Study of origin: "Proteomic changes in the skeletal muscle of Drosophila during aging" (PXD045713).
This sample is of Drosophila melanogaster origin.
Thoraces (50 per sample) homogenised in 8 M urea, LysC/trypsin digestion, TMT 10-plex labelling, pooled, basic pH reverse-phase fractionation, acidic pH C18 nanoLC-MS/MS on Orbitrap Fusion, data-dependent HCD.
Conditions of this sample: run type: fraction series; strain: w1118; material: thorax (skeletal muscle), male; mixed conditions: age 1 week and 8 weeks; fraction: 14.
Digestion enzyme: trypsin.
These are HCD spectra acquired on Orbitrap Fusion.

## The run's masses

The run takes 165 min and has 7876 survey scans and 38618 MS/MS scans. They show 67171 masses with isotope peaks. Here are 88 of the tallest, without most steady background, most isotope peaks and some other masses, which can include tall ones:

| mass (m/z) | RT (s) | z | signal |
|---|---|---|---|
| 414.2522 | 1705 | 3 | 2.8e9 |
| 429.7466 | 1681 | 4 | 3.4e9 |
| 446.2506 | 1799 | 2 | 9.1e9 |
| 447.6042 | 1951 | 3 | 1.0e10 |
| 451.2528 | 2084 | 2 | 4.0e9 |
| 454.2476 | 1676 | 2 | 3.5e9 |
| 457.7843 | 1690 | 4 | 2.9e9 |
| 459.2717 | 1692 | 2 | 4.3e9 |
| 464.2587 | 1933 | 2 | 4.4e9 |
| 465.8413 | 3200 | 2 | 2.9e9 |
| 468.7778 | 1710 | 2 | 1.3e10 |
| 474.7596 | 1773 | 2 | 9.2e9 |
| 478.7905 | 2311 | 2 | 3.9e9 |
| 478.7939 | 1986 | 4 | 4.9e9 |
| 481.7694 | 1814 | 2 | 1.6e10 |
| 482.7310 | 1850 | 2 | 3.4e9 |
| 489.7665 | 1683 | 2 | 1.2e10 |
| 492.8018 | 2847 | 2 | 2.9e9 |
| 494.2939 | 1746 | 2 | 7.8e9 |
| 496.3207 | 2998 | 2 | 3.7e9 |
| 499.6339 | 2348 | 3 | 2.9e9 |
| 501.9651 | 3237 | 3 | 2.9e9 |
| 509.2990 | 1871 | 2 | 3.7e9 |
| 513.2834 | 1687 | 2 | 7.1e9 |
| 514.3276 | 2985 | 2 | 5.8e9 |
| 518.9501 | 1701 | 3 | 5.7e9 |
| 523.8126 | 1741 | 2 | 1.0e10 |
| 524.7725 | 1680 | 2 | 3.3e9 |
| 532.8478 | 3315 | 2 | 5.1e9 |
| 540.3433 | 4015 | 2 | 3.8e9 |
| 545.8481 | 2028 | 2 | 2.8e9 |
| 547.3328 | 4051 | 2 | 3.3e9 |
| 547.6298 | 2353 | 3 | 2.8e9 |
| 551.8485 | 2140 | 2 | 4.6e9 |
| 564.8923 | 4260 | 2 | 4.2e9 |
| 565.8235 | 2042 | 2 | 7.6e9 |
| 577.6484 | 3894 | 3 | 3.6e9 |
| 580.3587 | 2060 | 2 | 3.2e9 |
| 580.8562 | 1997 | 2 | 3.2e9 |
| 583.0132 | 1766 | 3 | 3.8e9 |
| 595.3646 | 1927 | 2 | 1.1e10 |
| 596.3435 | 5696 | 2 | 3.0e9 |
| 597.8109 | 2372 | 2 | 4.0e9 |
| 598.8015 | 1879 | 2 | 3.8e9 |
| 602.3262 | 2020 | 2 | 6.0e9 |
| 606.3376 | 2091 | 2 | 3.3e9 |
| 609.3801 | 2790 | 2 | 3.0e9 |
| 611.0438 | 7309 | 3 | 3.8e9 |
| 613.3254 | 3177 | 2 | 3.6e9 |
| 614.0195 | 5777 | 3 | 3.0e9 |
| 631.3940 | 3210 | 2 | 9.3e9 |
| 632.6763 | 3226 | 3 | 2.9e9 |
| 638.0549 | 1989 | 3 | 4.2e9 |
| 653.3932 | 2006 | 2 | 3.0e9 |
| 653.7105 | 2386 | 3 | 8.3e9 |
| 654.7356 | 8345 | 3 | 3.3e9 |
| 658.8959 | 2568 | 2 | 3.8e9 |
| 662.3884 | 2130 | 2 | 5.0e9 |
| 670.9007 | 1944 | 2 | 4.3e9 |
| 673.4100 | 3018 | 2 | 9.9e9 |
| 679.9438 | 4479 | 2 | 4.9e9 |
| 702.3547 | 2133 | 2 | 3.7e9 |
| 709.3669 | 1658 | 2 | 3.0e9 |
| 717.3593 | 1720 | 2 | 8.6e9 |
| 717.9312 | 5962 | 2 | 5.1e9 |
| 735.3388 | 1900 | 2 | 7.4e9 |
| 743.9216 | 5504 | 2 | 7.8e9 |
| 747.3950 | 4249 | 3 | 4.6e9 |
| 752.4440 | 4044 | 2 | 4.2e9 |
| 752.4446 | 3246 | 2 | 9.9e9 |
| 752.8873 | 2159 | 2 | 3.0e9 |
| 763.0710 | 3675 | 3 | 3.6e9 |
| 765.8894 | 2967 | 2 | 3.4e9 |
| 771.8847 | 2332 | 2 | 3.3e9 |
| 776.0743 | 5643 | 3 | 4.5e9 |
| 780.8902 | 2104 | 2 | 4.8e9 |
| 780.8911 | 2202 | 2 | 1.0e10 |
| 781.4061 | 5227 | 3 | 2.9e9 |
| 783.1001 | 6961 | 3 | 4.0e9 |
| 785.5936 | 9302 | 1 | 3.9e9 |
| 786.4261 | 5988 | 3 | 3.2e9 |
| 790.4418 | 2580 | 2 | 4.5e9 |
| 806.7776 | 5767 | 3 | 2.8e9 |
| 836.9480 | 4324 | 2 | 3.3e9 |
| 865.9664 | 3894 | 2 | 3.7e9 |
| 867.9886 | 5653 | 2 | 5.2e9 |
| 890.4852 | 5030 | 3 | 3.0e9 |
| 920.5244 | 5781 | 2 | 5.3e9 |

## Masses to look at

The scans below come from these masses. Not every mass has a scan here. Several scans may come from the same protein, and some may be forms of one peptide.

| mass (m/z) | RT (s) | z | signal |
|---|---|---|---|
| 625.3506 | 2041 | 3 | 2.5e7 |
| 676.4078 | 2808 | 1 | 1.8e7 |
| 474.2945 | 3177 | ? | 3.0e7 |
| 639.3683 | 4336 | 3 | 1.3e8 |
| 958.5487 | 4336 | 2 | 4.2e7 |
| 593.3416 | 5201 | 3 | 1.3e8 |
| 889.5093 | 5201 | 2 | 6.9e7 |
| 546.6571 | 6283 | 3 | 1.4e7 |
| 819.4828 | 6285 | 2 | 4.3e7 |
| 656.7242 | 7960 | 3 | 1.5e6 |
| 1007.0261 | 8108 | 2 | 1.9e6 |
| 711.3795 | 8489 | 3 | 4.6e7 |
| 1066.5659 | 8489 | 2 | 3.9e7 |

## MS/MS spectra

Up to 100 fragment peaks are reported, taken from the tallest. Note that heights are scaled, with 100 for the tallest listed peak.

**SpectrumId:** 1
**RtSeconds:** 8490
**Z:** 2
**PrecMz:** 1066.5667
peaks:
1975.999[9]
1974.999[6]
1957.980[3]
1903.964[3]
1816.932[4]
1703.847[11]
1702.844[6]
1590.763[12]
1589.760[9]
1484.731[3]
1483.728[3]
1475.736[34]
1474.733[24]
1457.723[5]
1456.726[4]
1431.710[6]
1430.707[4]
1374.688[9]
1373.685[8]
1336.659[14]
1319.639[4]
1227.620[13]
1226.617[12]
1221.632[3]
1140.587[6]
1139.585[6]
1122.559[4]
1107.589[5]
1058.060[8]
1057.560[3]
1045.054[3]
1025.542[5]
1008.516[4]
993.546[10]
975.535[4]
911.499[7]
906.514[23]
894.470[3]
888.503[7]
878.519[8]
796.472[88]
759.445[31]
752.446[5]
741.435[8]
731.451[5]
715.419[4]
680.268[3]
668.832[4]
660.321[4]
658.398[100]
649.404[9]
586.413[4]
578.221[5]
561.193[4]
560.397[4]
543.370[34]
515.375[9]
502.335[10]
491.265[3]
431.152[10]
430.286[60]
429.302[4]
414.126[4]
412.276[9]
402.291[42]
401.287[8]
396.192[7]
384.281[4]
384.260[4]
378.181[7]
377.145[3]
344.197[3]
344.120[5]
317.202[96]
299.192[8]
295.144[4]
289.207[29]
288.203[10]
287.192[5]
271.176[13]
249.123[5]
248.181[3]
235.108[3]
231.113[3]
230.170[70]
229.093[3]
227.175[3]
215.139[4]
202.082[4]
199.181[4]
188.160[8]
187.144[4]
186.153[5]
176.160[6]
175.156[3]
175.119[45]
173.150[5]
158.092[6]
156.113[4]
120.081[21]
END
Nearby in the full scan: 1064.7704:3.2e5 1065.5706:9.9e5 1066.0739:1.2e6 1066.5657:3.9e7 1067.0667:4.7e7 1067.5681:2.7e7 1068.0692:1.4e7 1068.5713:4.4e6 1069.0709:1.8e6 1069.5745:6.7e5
What each peak is: y(1) +R = 175.119; y(2) +L = 288.203; y(3) +I = 401.287; y(4) +T = 502.335; y(5) +F = 649.404; y(6) +F = 796.472; y(7) +D = 911.499; y(8) +N = 1025.542; y(9) +N = 1139.585; y(10) +S = 1226.617; y(11) +F = 1373.685; y(12) +T = 1474.733; y(13) +D = 1589.760; y(14) +L = 1702.844; b(1) +(+229.16)-S = 317.202; b(2) +I = 430.286; b(3) +L = 543.370; b(4) +D = 658.398; b(5) +T = 759.445; b(6) +F = 906.514; b(7) +S = 993.546; b(8) +N = 1107.589; b(9) +N = 1221.632; b(10) +D = 1336.659; b(11) +F = 1483.728; y(1)-NH3 = 158.092; y(2)-NH3 = 271.176; y(3)-NH3 = 384.260; y(7)-NH3 = 894.470; y(8)-NH3 = 1008.516; y(9)-NH3 = 1122.559; y(12)-H2O = 1456.726; b(2)-H2O = 412.276; b(5)-H2O = 741.435; b(6)-H2O = 888.503; b(7)-H2O = 975.535; b(10)-NH3 = 1319.639; a(1) = 289.207; a(2) = 402.291; a(3) = 515.375; a(5) = 731.451; a(6) = 878.519; precursor-H2O²⁺ = 1057.560; precursor-NH3²⁺ = 1058.060; int TI-CO = 187.144; int IL-CO = 199.181; int SN = 202.082; int TI = 215.139; int IL = 227.175; int NN = 229.093; int TF-H2O = 231.113; int FS = 235.108; int TF = 249.123; int FF = 295.144; int NND = 344.120; int NDF = 377.145; int FFT-H2O = 378.181; int FFT = 396.192; int SNND = 431.152; immonium F = 120.081; intact tag = 230.170; y(9) iso1 = 1140.587; y(10) iso1 = 1227.620; y(11) iso1 = 1374.688; y(12)-H2O iso1 = 1457.723; y(12) iso1 = 1475.736; b(11) iso1 = 1484.731; y(13) iso1 = 1590.763; y(14) iso1 = 1703.847
Call: (+229.16)-SILDTFSNNDFFTILR
Probability: 99%
Runners-up: none in contention
Source protein: Ca[2+] channel Muscle-specific alpha2/delta subunit, isoform A (Ca-Ma2d, Q8IP22)

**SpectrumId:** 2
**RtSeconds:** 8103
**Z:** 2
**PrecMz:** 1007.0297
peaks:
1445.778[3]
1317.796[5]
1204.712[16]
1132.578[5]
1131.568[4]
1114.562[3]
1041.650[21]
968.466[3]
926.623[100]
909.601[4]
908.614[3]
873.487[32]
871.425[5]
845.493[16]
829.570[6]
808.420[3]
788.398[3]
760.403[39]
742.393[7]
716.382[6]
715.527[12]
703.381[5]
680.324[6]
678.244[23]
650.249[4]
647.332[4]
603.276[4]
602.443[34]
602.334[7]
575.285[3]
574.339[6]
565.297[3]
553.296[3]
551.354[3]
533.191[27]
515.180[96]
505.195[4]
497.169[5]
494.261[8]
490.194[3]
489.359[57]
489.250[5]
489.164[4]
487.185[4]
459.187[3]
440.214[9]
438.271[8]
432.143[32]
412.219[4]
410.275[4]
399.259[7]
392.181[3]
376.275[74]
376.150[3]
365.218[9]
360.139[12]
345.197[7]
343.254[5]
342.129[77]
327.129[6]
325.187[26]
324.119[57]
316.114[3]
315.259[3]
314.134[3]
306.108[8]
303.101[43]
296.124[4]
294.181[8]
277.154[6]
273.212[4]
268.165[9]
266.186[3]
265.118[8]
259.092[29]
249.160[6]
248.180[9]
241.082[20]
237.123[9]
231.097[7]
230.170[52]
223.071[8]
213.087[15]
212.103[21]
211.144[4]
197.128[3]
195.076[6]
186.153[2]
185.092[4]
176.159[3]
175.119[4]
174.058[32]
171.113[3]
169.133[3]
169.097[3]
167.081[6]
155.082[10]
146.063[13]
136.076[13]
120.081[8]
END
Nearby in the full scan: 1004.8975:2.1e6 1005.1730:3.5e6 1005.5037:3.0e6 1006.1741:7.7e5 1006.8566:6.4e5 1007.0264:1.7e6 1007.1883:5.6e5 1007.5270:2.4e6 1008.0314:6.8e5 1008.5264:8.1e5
What each peak is: y(1) +K(+229.16) = 376.275; y(2) +L = 489.359; y(3) +L = 602.443; y(4) +L = 715.527; y(5) +N = 829.570; y(6) +P = 926.623; y(7) +D = 1041.650; y(8) +Y = 1204.712; y(9) +L = 1317.796; b(1) +(+42.01)-M = 174.058; b(2) +E = 303.101; b(3) +E = 432.143; b(4) +T = 533.191; y(6)-NH3 = 909.601; b(4)-H2O = 515.180; b(5)-H2O = 678.244; a(1) = 146.063; a(4) = 505.195; int DP-CO = 185.092; int PN = 212.103; int DP = 213.087; int ET = 231.097; int TY-CO = 237.123; int EE-H2O = 241.082; int YL-CO = 249.160; int EE = 259.092; int TY = 265.118; int YL = 277.154; int PNL = 325.187; int DPN = 327.129; int EET-H2O = 342.129; int EET = 360.139; int YDP = 376.150; int LYD = 392.181; int PNLL = 438.271; int DPNL = 440.214; int YDPN = 490.194; int PNLLL = 551.354; immonium Y = 136.076; intact tag = 230.170
Call: (+42.01)-MEETYLYDPNLLLK(+229.16)
Probability: 99%
Runners-up: none in contention
Source protein: Glucosamine 6-phosphate N-acetyltransferase (Gnpnat, A0A0B4KI57)

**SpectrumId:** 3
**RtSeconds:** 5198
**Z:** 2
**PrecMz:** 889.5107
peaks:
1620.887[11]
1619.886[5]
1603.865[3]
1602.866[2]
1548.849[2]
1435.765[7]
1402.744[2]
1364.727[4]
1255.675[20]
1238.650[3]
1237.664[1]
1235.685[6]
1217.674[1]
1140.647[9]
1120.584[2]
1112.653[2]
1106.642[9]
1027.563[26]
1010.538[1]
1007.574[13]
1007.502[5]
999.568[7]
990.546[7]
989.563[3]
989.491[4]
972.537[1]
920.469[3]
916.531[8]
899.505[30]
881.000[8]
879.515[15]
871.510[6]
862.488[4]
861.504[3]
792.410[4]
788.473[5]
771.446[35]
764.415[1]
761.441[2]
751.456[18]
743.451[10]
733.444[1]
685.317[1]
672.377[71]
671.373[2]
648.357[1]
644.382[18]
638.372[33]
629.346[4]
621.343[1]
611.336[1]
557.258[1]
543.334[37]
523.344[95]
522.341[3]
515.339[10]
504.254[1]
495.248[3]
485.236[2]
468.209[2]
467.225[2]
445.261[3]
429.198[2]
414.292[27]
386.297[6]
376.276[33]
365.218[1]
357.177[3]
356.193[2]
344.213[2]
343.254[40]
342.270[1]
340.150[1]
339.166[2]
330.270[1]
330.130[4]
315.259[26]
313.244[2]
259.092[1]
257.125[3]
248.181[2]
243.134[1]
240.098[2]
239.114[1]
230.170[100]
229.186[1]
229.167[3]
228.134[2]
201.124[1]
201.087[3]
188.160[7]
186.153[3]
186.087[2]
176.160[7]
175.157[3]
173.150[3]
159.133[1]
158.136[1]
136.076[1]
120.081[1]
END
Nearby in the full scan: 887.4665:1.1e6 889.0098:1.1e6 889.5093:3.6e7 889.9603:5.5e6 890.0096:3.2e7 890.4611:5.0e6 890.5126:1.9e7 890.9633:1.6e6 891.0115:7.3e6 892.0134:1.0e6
What each peak is: y(1) +K(+229.16) = 376.276; y(2) +F = 523.344; y(3) +D = 638.372; y(4) +I = 751.456; y(5) +Q = 879.515; y(6) +Q = 1007.574; y(7) +V = 1106.642; y(8) +E = 1235.685; y(9) +E = 1364.727; y(10) +A = 1435.765; b(1) +(+229.16)-L = 343.254; b(2) +A = 414.292; b(3) +E = 543.334; b(4) +E = 672.377; b(5) +V = 771.446; b(6) +Q = 899.505; b(7) +Q = 1027.563; b(8) +I = 1140.647; b(9) +D = 1255.675; b(10) +F = 1402.744; y(3)-NH3 = 621.343; y(4)-H2O = 733.444; y(5)-H2O = 861.504; y(5)-NH3 = 862.488; y(6)-H2O = 989.563; y(6)-NH3 = 990.546; y(8)-H2O = 1217.674; b(7)-NH3 = 1010.538; b(9)-H2O = 1237.664; b(9)-NH3 = 1238.650; a(1) = 315.259; a(2) = 386.297; a(3) = 515.339; a(4) = 644.382; a(5) = 743.451; a(6) = 871.510; a(7) = 999.568; a(8) = 1112.653; precursor-NH3²⁺ = 881.000; int AE = 201.087; int VQ = 228.134; int QQ = 257.125; int EE = 259.092; int AEE = 330.130; int EVQ-H2O = 339.166; int VQQ = 356.193; int EVQ = 357.177; int AEEV = 429.198; int EVQQ = 485.236; immonium F = 120.081; intact tag = 230.170
Call: (+229.16)-LAEEVQQIDFK(+229.16)
Probability: 99%
Runners-up: none in contention
Source protein: Serine protease inhibitor 88Ea (Spn88Ea, Q9VFC2)

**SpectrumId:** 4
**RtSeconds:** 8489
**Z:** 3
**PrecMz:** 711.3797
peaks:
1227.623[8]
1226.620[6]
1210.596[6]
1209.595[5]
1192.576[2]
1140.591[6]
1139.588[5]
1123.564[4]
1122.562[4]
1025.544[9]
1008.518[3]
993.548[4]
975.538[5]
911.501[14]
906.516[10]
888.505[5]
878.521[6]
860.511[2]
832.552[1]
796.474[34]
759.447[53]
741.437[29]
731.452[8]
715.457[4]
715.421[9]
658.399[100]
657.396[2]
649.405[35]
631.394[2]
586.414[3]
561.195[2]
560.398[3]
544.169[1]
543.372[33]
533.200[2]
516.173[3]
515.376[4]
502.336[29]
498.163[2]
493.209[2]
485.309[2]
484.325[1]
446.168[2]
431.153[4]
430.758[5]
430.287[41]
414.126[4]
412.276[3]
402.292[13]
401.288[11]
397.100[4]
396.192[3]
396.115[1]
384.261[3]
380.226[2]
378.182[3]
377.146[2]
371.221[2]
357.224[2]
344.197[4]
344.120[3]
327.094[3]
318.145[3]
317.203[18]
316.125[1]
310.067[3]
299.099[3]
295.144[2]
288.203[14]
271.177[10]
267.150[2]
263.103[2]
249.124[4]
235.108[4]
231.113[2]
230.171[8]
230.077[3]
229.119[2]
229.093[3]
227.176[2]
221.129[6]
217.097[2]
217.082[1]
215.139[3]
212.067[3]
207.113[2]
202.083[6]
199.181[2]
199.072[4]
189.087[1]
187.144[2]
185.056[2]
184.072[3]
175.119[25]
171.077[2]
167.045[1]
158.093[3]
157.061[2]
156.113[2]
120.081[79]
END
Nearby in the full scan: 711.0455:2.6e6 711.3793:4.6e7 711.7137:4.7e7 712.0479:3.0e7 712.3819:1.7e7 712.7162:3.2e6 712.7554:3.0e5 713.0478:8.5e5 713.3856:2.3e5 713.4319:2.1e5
Same neutral mass as scan 1, in a different charge state and at about the same time. The peaks in common include that scan's y(3), y(4), y(5), y(6), y(7), y(8), y(9) and y(10).
What each peak is: y(1) +R = 175.119; y(2) +L = 288.203; y(3) +I = 401.288; y(4) +T = 502.336; y(5) +F = 649.405; y(6) +F = 796.474; y(7) +D = 911.501; y(8) +N = 1025.544; y(9) +N = 1139.588; y(10) +S = 1226.620; b(1) +(+229.16)-S = 317.203; b(2) +I = 430.287; b(3) +L = 543.372; b(4) +D = 658.399; b(5) +T = 759.447; b(6) +F = 906.516; b(7) +S = 993.548; y(1)-NH3 = 158.093; y(2)-NH3 = 271.177; y(3)-NH3 = 384.261; y(4)-H2O = 484.325; y(4)-NH3 = 485.309; y(5)-H2O = 631.394; y(8)-NH3 = 1008.518; y(9)-NH3 = 1122.562; y(10)-NH3 = 1209.595; b(2)-H2O = 412.276; b(5)-H2O = 741.437; b(6)-H2O = 888.505; b(7)-H2O = 975.538; a(2) = 402.292; a(3) = 515.376; a(5) = 731.452; a(6) = 878.521; int SN-H2O = 184.072; int TI-CO = 187.144; int DT-CO = 189.087; int DT-H2O = 199.072; int IL-CO = 199.181; int SN = 202.083; int FS-CO = 207.113; int TI = 215.139; int DT = 217.082; int FS-H2O = 217.097; int TF-CO = 221.129; int IL = 227.176; int NN = 229.093; int LD = 229.119; int ND = 230.077; int TF-H2O = 231.113; int FS = 235.108; int TF = 249.124; int DF = 263.103; int FF-CO = 267.150; int FF = 295.144; int SNN = 316.125; int NND = 344.120; int NDF = 377.146; int FFT-H2O = 378.182; int FFT = 396.192; int SNND = 431.153; immonium F = 120.081; intact tag = 230.171; y(9)-NH3 iso1 = 1123.564; y(9) iso1 = 1140.591; y(10)-NH3 iso1 = 1210.596; y(10) iso1 = 1227.623
Call: (+229.16)-SILDTFSNNDFFTILR
Probability: 99%
Runners-up: none in contention
Source protein: Ca[2+] channel Muscle-specific alpha2/delta subunit, isoform A (Ca-Ma2d, Q8IP22)

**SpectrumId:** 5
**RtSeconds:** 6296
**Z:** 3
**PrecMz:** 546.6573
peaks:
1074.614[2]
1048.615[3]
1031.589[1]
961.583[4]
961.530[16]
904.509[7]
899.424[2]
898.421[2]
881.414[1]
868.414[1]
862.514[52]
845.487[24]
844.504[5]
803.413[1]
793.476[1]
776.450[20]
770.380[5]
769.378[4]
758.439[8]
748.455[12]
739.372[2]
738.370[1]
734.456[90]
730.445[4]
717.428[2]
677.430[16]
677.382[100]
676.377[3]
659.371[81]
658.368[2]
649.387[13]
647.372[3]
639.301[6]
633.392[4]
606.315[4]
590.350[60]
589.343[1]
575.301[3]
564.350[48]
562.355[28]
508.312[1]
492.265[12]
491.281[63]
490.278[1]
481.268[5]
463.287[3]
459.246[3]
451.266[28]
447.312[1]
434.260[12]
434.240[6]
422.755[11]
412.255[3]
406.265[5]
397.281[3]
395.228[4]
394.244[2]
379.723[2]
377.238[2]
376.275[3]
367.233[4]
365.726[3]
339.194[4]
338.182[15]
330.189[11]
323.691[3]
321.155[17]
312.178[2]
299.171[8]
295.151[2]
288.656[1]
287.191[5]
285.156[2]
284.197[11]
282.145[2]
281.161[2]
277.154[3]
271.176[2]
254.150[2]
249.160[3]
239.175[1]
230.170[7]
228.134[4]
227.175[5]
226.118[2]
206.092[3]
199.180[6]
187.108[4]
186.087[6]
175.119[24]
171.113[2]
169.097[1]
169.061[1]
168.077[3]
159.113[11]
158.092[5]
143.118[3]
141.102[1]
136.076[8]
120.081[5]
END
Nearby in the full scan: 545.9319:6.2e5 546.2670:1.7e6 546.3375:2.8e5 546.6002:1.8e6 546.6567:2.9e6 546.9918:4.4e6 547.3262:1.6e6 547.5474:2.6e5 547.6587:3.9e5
What each peak is: y(1) +R = 175.119; y(2) +Y = 338.182; y(3) +I = 451.266; y(4) +I = 564.350; y(5) +I = 677.430; y(6) +G = 734.456; y(7) +Q = 862.514; y(8) +V = 961.583; y(9) +S = 1048.615; b(1) +(+229.16)-G = 287.191; b(2) +F = 434.260; b(3) +G = 491.281; b(4) +V = 590.350; b(5) +S = 677.382; b(6) +V = 776.450; b(7) +Q = 904.509; b(8) +G = 961.530; b(9) +I = 1074.614; y(1)-NH3 = 158.092; y(2)-NH3 = 321.155; y(3)-NH3 = 434.240; y(6)-NH3 = 717.428; y(7)-NH3 = 845.487; y(9)-NH3 = 1031.589; b(5)-H2O = 659.371; b(6)-H2O = 758.439; a(2) = 406.265; a(3) = 463.287; a(4) = 562.355; a(5) = 649.387; a(6) = 748.455; int GI-CO = 143.118; int VS-CO = 159.113; int VS-H2O = 169.097; int GI = 171.113; int QG = 186.087; int VS = 187.108; int II-CO = 199.180; int II = 227.175; int VQ = 228.134; int IY-CO = 249.160; int IY = 277.154; int GII = 284.197; int VQG = 285.156; int QGI = 299.171; int GIII = 397.281; int QGII = 412.255; immonium F = 120.081; immonium Y = 136.076; intact tag = 230.170
Call: (+229.16)-GFGVSVQGIIIYR
Probability: 99%
Runners-up: none in contention
Source protein: ADP,ATP carrier protein (sesB, Q26365)

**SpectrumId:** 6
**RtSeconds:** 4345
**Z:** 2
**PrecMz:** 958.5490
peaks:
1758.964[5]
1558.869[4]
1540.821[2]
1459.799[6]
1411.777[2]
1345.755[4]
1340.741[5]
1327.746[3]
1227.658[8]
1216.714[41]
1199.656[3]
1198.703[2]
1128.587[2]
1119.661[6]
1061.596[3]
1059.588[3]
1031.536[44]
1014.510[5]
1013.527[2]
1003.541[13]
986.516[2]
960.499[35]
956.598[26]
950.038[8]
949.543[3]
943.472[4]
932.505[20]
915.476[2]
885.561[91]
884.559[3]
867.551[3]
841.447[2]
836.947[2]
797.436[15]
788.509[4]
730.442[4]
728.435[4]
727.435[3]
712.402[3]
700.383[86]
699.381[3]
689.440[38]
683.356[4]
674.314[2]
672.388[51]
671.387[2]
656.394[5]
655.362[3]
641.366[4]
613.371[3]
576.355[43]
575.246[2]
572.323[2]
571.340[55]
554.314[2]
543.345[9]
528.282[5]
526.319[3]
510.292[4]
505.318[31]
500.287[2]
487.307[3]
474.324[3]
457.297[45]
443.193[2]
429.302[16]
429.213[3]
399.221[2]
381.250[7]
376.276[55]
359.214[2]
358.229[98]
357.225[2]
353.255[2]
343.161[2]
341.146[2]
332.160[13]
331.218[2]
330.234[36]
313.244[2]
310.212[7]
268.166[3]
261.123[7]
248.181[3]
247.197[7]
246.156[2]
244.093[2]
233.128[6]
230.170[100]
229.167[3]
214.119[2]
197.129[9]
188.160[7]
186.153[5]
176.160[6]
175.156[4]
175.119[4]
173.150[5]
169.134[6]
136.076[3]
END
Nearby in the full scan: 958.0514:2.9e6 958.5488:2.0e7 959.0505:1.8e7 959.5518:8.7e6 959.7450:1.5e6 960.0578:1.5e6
What each peak is: y(1) +K(+229.16) = 376.276; y(2) +E = 505.318; y(3) +A = 576.355; y(4) +L = 689.440; y(5) +V = 788.509; y(6) +P = 885.561; y(7) +A = 956.598; y(8) +Y = 1119.661; y(9) +P = 1216.714; y(10) +E = 1345.755; y(11) +N = 1459.799; y(12) +V = 1558.869; b(1) +(+229.16)-Q = 358.229; b(2) +V = 457.297; b(3) +N = 571.340; b(4) +E = 700.383; b(5) +P = 797.436; b(6) +Y = 960.499; b(7) +A = 1031.536; b(8) +P = 1128.587; b(9) +V = 1227.658; b(10) +L = 1340.741; b(11) +A = 1411.777; b(12) +E = 1540.821; y(2)-H2O = 487.307; y(6)-H2O = 867.551; y(9)-H2O = 1198.703; y(10)-H2O = 1327.746; b(3)-NH3 = 554.314; b(4)-NH3 = 683.356; b(6)-NH3 = 943.472; b(7)-H2O = 1013.527; b(7)-NH3 = 1014.510; a(1) = 330.234; a(2) = 429.302; a(3) = 543.345; a(4) = 672.388; a(6) = 932.505; a(7) = 1003.541; a(9) = 1199.656; precursor-H2O²⁺ = 949.543; precursor-NH3²⁺ = 950.038; int PV-CO = 169.134; int PV = 197.129; int VN = 214.119; int PY-CO = 233.128; int NE = 244.093; int PY = 261.123; int APV = 268.166; int PVL = 310.212; int PYA = 332.160; int NEP = 341.146; int VNE = 343.161; int APVL = 381.250; int PYAP = 429.213; int PVLAE = 510.292; int PYAPV = 528.282; int PYAPVL = 641.366; immonium Y = 136.076; intact tag = 230.170
Call: (+229.16)-QVNEPYAPVLAEK(+229.16)
Probability: 99%
Runners-up: none in contention
Source protein: LD30122p (Vap33, Q9W4N8)

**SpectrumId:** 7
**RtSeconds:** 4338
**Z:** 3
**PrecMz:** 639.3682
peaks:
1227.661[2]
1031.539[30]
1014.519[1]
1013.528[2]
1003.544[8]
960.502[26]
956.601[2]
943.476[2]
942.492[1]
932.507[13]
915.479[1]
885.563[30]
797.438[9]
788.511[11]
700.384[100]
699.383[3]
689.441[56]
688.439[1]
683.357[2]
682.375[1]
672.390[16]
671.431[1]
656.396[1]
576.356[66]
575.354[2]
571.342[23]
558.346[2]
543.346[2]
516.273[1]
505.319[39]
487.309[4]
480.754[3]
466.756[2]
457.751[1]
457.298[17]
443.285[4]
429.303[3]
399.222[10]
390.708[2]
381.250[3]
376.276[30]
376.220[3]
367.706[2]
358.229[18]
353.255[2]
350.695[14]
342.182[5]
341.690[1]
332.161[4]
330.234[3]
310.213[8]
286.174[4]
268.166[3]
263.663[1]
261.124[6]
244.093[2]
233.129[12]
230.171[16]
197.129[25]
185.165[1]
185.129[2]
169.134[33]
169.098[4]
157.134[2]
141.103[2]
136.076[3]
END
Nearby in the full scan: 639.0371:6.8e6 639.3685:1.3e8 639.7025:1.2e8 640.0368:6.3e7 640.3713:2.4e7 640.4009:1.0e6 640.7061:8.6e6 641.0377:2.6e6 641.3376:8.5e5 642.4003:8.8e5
Same neutral mass as scan 6, at another charge and at about the same time. The peaks in common include scan 6's b(9), y(1), y(2), y(3), y(4), y(5), y(6) and y(7).
What each peak is: y(1) +K(+229.16) = 376.276; y(2) +E = 505.319; y(3) +A = 576.356; y(4) +L = 689.441; y(5) +V = 788.511; y(6) +P = 885.563; y(6)²⁺ = 443.285; y(7) +A = 956.601; b(1) +(+229.16)-Q = 358.229; b(2) +V = 457.298; b(3) +N = 571.342; b(4) +E = 700.384; b(5) +P = 797.438; b(6) +Y = 960.502; b(7) +A = 1031.539; b(9) +PV = 1227.661; y(2)-H2O = 487.309; y(3)-H2O = 558.346; y(4)-H2O = 671.431; b(4)-H2O = 682.375; b(4)-NH3 = 683.357; b(6)-H2O = 942.492; b(6)-NH3 = 943.476; b(7)-H2O = 1013.528; b(7)-NH3 = 1014.519; a(1) = 330.234; a(2) = 429.303; a(3) = 543.346; a(4) = 672.390; a(6) = 932.507; a(7) = 1003.544; int AP-CO = 141.103; int LA-CO = 157.134; int AP = 169.098; int PV-CO = 169.134; int LA = 185.129; int PV = 197.129; int PY-CO = 233.129; int NE = 244.093; int PY = 261.124; int APV = 268.166; int PVL = 310.213; int PYA = 332.161; int APVL = 381.250; immonium Y = 136.076; intact tag = 230.171
Call: (+229.16)-QVNEPYAPVLAEK(+229.16)
Probability: 99%
Runners-up: none in contention
Source protein: LD30122p (Vap33, Q9W4N8)

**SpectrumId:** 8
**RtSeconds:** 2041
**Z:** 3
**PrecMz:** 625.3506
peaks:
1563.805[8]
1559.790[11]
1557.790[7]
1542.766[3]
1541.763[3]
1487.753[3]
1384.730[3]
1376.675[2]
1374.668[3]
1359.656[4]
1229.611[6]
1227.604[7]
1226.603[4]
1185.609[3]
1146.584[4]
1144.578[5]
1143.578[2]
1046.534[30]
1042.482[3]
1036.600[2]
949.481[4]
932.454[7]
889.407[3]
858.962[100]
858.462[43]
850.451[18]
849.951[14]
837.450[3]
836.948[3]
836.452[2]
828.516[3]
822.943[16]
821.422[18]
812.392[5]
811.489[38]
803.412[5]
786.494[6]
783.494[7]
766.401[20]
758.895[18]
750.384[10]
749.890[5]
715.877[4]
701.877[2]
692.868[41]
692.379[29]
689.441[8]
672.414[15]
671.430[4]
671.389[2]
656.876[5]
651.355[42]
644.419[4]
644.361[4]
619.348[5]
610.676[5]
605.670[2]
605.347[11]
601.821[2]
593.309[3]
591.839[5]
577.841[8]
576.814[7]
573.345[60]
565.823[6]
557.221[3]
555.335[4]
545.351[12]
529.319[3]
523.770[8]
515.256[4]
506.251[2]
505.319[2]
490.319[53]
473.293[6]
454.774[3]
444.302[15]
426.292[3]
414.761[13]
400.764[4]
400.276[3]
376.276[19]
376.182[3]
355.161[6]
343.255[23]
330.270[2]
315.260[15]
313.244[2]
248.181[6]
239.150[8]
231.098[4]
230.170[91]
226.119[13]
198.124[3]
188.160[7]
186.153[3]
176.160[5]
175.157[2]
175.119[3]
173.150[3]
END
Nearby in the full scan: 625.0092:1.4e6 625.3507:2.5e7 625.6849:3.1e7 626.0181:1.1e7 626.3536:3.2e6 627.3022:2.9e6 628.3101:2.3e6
What each peak is: y(1) +K(+229.16) = 376.276; y(2) +N = 490.319; y(3) +D = 605.347; y(4) +S = 692.379; y(5) +E = 821.422; y(6) +Q = 949.481; y(7) +P = 1046.534; y(7)²⁺ = 523.770; y(8)²⁺ +R = 601.821; y(9)²⁺ +V = 651.355; y(10)²⁺ +E = 715.877; y(11)²⁺ +T = 766.401; b(1) +(+229.16)-L = 343.255; b(2) +T = 444.302; b(3) +E = 573.345; b(4) +V = 672.414; b(5) +R = 828.516; b(5)²⁺ = 414.761; b(8)²⁺ +PQE = 591.839; b(10) +SD = 1384.730; b(10)²⁺ = 692.868; b(11)²⁺ +N = 749.890; y(2)-NH3 = 473.293; y(5)-H2O = 803.412; y(6)-NH3 = 932.454; y(7)-NH3²⁺ = 515.256; y(8)-NH3 = 1185.609; y(8)-NH3²⁺ = 593.309; b(2)-H2O = 426.292; b(3)-H2O = 555.335; b(5)-NH3 = 811.489; b(6)-NH3²⁺ = 454.774; b(7)-NH3 = 1036.600; a(1) = 315.260; a(3) = 545.351; a(4) = 644.419; precursor-H2O³⁺ = 619.348; int PQ-CO = 198.124; int PQ = 226.119; int TE = 231.098; int PQE = 355.161; int PQESD = 557.221; intact tag = 230.170
Call: (+229.16)-LTEVRPQESDNK(+229.16)
Probability: 99%
Runners-up: none in contention
Source protein: IP11112p (Dmel\CG15546, Q9VA30)

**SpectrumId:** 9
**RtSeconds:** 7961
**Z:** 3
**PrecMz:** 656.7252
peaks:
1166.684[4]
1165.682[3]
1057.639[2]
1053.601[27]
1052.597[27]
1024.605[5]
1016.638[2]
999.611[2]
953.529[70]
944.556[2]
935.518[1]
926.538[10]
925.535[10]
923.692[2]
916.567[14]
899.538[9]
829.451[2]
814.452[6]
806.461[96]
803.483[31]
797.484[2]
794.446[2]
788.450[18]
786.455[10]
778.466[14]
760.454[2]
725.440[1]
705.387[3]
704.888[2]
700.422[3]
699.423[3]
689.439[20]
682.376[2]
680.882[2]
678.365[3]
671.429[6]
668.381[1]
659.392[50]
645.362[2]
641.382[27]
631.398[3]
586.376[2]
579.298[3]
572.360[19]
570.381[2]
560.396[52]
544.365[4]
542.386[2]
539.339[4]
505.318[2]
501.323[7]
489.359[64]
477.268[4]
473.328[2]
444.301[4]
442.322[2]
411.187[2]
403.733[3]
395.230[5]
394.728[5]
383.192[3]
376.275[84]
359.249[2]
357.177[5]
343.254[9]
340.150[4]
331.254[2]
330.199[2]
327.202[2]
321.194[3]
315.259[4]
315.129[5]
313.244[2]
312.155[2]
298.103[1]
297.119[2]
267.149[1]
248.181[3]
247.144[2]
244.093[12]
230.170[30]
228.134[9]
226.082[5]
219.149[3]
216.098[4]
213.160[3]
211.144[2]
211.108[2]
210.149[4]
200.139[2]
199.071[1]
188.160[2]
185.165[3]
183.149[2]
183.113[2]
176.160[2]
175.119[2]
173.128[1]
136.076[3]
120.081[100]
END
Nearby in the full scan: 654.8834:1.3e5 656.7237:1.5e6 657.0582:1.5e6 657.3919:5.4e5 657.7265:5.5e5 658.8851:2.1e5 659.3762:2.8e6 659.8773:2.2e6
What each peak is: y(1) +K(+229.16) = 376.275; y(2) +L = 489.359; y(3) +A = 560.396; y(4) +E = 689.439; y(5) +N = 803.483; y(6) +L = 916.567; b(1) +(+229.16)-I = 343.254; b(2) +T = 444.301; b(3) +G = 501.323; b(4) +A = 572.360; b(5) +S = 659.392; b(6) +F = 806.461; b(7) +F = 953.529; b(8) +V = 1052.597; b(9) +L = 1165.682; y(1)-NH3 = 359.249; y(3)-H2O = 542.386; y(4)-H2O = 671.429; y(5)-NH3 = 786.455; y(6)-NH3 = 899.538; b(5)-H2O = 641.382; b(6)-H2O = 788.450; b(7)-H2O = 935.518; a(1) = 315.259; a(3) = 473.328; a(4) = 544.365; a(5) = 631.398; a(6) = 778.466; a(7) = 925.535; a(8) = 1024.605; int VL-CO = 185.165; int LN-CO = 200.139; int VL = 213.160; int GAS = 216.098; int FV-CO = 219.149; int NE-H2O = 226.082; int LN = 228.134; int NE = 244.093; int FV = 247.144; int NEA-H2O = 297.119; int NEA = 315.129; int VLN = 327.202; int LNE = 357.177; immonium F = 120.081; intact tag = 230.170; a(7) iso1 = 926.538; b(8) iso1 = 1053.601; b(9) iso1 = 1166.684
Call: (+229.16)-ITGASFFVLNEALK(+229.16)
Probability: 99%
Runners-up: none in contention
Source protein: Zinc finger FYVE domain-containing protein (Sara, Q960V6)

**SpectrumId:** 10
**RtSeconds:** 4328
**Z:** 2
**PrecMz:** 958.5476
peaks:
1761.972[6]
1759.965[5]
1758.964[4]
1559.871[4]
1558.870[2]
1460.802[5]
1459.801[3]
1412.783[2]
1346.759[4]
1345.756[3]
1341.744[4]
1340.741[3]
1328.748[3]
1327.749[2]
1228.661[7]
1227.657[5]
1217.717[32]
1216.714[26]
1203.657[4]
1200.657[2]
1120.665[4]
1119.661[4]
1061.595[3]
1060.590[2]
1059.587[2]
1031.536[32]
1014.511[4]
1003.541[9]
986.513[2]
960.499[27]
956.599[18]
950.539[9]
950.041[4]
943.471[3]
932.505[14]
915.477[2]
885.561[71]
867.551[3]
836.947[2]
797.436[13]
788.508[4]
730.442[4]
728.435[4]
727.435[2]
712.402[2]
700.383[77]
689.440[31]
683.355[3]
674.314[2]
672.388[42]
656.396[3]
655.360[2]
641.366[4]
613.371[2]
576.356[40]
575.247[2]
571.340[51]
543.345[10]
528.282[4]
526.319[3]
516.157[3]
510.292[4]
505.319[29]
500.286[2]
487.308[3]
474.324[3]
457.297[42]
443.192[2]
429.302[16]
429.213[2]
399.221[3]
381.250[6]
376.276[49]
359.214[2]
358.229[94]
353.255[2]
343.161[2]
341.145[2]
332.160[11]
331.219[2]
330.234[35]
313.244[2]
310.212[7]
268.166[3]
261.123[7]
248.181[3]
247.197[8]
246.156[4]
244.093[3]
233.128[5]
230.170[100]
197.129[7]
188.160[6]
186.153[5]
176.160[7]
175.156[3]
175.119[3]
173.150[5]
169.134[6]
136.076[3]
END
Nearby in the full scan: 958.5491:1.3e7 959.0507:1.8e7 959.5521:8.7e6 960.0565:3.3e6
The same neutral mass as scan 7, in a different charge state and at about the same time. Shared peaks include scan 7's b(9), y(1), y(2), y(3), y(4), y(5), y(6) and y(7).
What each peak is: y(1) +K(+229.16) = 376.276; y(2) +E = 505.319; y(3) +A = 576.356; y(4) +L = 689.440; y(5) +V = 788.508; y(6) +P = 885.561; y(7) +A = 956.599; y(8) +Y = 1119.661; y(9) +P = 1216.714; y(10) +E = 1345.756; y(11) +N = 1459.801; y(12) +V = 1558.870; b(1) +(+229.16)-Q = 358.229; b(2) +V = 457.297; b(3) +N = 571.340; b(4) +E = 700.383; b(5) +P = 797.436; b(6) +Y = 960.499; b(7) +A = 1031.536; b(9) +PV = 1227.657; b(10) +L = 1340.741; y(2)-H2O = 487.308; y(6)-H2O = 867.551; y(10)-H2O = 1327.749; b(4)-NH3 = 683.355; b(6)-NH3 = 943.471; b(7)-NH3 = 1014.511; a(1) = 330.234; a(2) = 429.302; a(3) = 543.345; a(4) = 672.388; a(6) = 932.505; a(7) = 1003.541; precursor-NH3²⁺ = 950.041; int PV-CO = 169.134; int PV = 197.129; int PY-CO = 233.128; int NE = 244.093; int PY = 261.123; int APV = 268.166; int PVL = 310.212; int PYA = 332.160; int NEP = 341.145; int VNE = 343.161; int APVL = 381.250; int PYAP = 429.213; int PVLAE = 510.292; int PYAPV = 528.282; int PYAPVL = 641.366; immonium Y = 136.076; intact tag = 230.170; y(8) iso1 = 1120.665; y(9) iso1 = 1217.717; b(9) iso1 = 1228.661; y(10)-H2O iso1 = 1328.748; b(10) iso1 = 1341.744; y(10) iso1 = 1346.759; y(11) iso1 = 1460.802; y(12) iso1 = 1559.871
Call: (+229.16)-QVNEPYAPVLAEK(+229.16)
Probability: 99%
Runners-up: none in contention
Source protein: LD30122p (Vap33, Q9W4N8)

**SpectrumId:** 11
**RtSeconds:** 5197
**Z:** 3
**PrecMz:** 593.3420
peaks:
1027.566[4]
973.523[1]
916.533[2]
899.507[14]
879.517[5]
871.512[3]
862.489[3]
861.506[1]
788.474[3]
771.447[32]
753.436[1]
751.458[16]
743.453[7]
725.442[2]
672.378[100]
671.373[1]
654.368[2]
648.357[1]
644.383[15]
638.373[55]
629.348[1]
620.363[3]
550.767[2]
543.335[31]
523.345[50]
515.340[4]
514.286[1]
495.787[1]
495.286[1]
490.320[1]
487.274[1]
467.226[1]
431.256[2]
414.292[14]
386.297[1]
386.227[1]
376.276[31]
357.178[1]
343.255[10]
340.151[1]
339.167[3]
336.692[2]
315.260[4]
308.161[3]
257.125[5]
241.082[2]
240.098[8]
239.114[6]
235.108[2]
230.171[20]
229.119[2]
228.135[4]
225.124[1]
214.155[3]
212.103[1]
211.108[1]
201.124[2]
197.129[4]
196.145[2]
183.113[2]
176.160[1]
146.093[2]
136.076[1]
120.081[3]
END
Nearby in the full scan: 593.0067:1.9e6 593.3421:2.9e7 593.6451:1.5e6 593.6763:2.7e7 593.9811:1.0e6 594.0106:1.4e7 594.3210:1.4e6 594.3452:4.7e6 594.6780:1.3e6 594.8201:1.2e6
The same neutral mass as scan 3, in a different charge state and at about the same time. Recurring here: scan 3's b(5), b(6), b(7), y(1), y(2), y(3), y(4) and y(5).
What each peak is: y(1) +K(+229.16) = 376.276; y(2) +F = 523.345; y(3) +D = 638.373; y(4) +I = 751.458; y(5) +Q = 879.517; b(1) +(+229.16)-L = 343.255; b(2) +A = 414.292; b(3) +E = 543.335; b(4) +E = 672.378; b(5) +V = 771.447; b(6) +Q = 899.507; b(7) +Q = 1027.566; y(3)-H2O = 620.363; y(5)-H2O = 861.506; y(5)-NH3 = 862.489; y(5)-H2O²⁺ = 431.256; y(6)-H2O²⁺ = 495.286; b(4)-H2O = 654.368; b(5)-H2O = 753.436; a(1) = 315.260; a(2) = 386.297; a(3) = 515.340; a(4) = 644.383; a(5) = 743.453; a(6) = 871.512; int EV-CO = 201.124; int EV-H2O = 211.108; int VQ = 228.135; int EV = 229.119; int QQ = 257.125; int EVQ-H2O = 339.167; int EVQ = 357.178; immonium F = 120.081; intact tag = 230.171; y(6)-H2O²⁺ iso1 = 495.787
Call: (+229.16)-LAEEVQQIDFK(+229.16)
Probability: 99%
Runners-up: none in contention
Source protein: Serine protease inhibitor 88Ea (Spn88Ea, Q9VFC2)

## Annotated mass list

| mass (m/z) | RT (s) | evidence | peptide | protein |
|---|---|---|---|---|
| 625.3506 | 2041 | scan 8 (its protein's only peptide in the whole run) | (+229.16)-LTEVRPQESDNK(+229.16) | IP11112p (Q9VA30) (rests on one peptide) |
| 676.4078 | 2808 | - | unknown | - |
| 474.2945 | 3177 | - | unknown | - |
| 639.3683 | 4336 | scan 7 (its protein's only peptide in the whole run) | (+229.16)-QVNEPYAPVLAEK(+229.16) | Vap33 (rests on one peptide) |
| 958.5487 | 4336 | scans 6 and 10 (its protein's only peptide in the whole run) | (+229.16)-QVNEPYAPVLAEK(+229.16) | Vap33 (rests on one peptide) |
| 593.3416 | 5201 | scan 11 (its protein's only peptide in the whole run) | (+229.16)-LAEEVQQIDFK(+229.16) | Spn88Ea (rests on one peptide) |
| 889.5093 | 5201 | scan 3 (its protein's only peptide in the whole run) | (+229.16)-LAEEVQQIDFK(+229.16) | Spn88Ea (rests on one peptide) |
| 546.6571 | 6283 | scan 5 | (+229.16)-GFGVSVQGIIIYR | sesB |
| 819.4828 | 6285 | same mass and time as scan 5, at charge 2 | (+229.16)-GFGVSVQGIIIYR | sesB |
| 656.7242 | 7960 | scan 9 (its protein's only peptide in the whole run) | (+229.16)-ITGASFFVLNEALK(+229.16) | Sara (rests on one peptide) |
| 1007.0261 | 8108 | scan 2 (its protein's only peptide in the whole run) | (+42.01)-MEETYLYDPNLLLK(+229.16) | Gnpnat (rests on one peptide) |
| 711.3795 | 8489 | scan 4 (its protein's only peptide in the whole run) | (+229.16)-SILDTFSNNDFFTILR | Ca-Ma2d (rests on one peptide) |
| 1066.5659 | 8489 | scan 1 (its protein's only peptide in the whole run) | (+229.16)-SILDTFSNNDFFTILR | Ca-Ma2d (rests on one peptide) |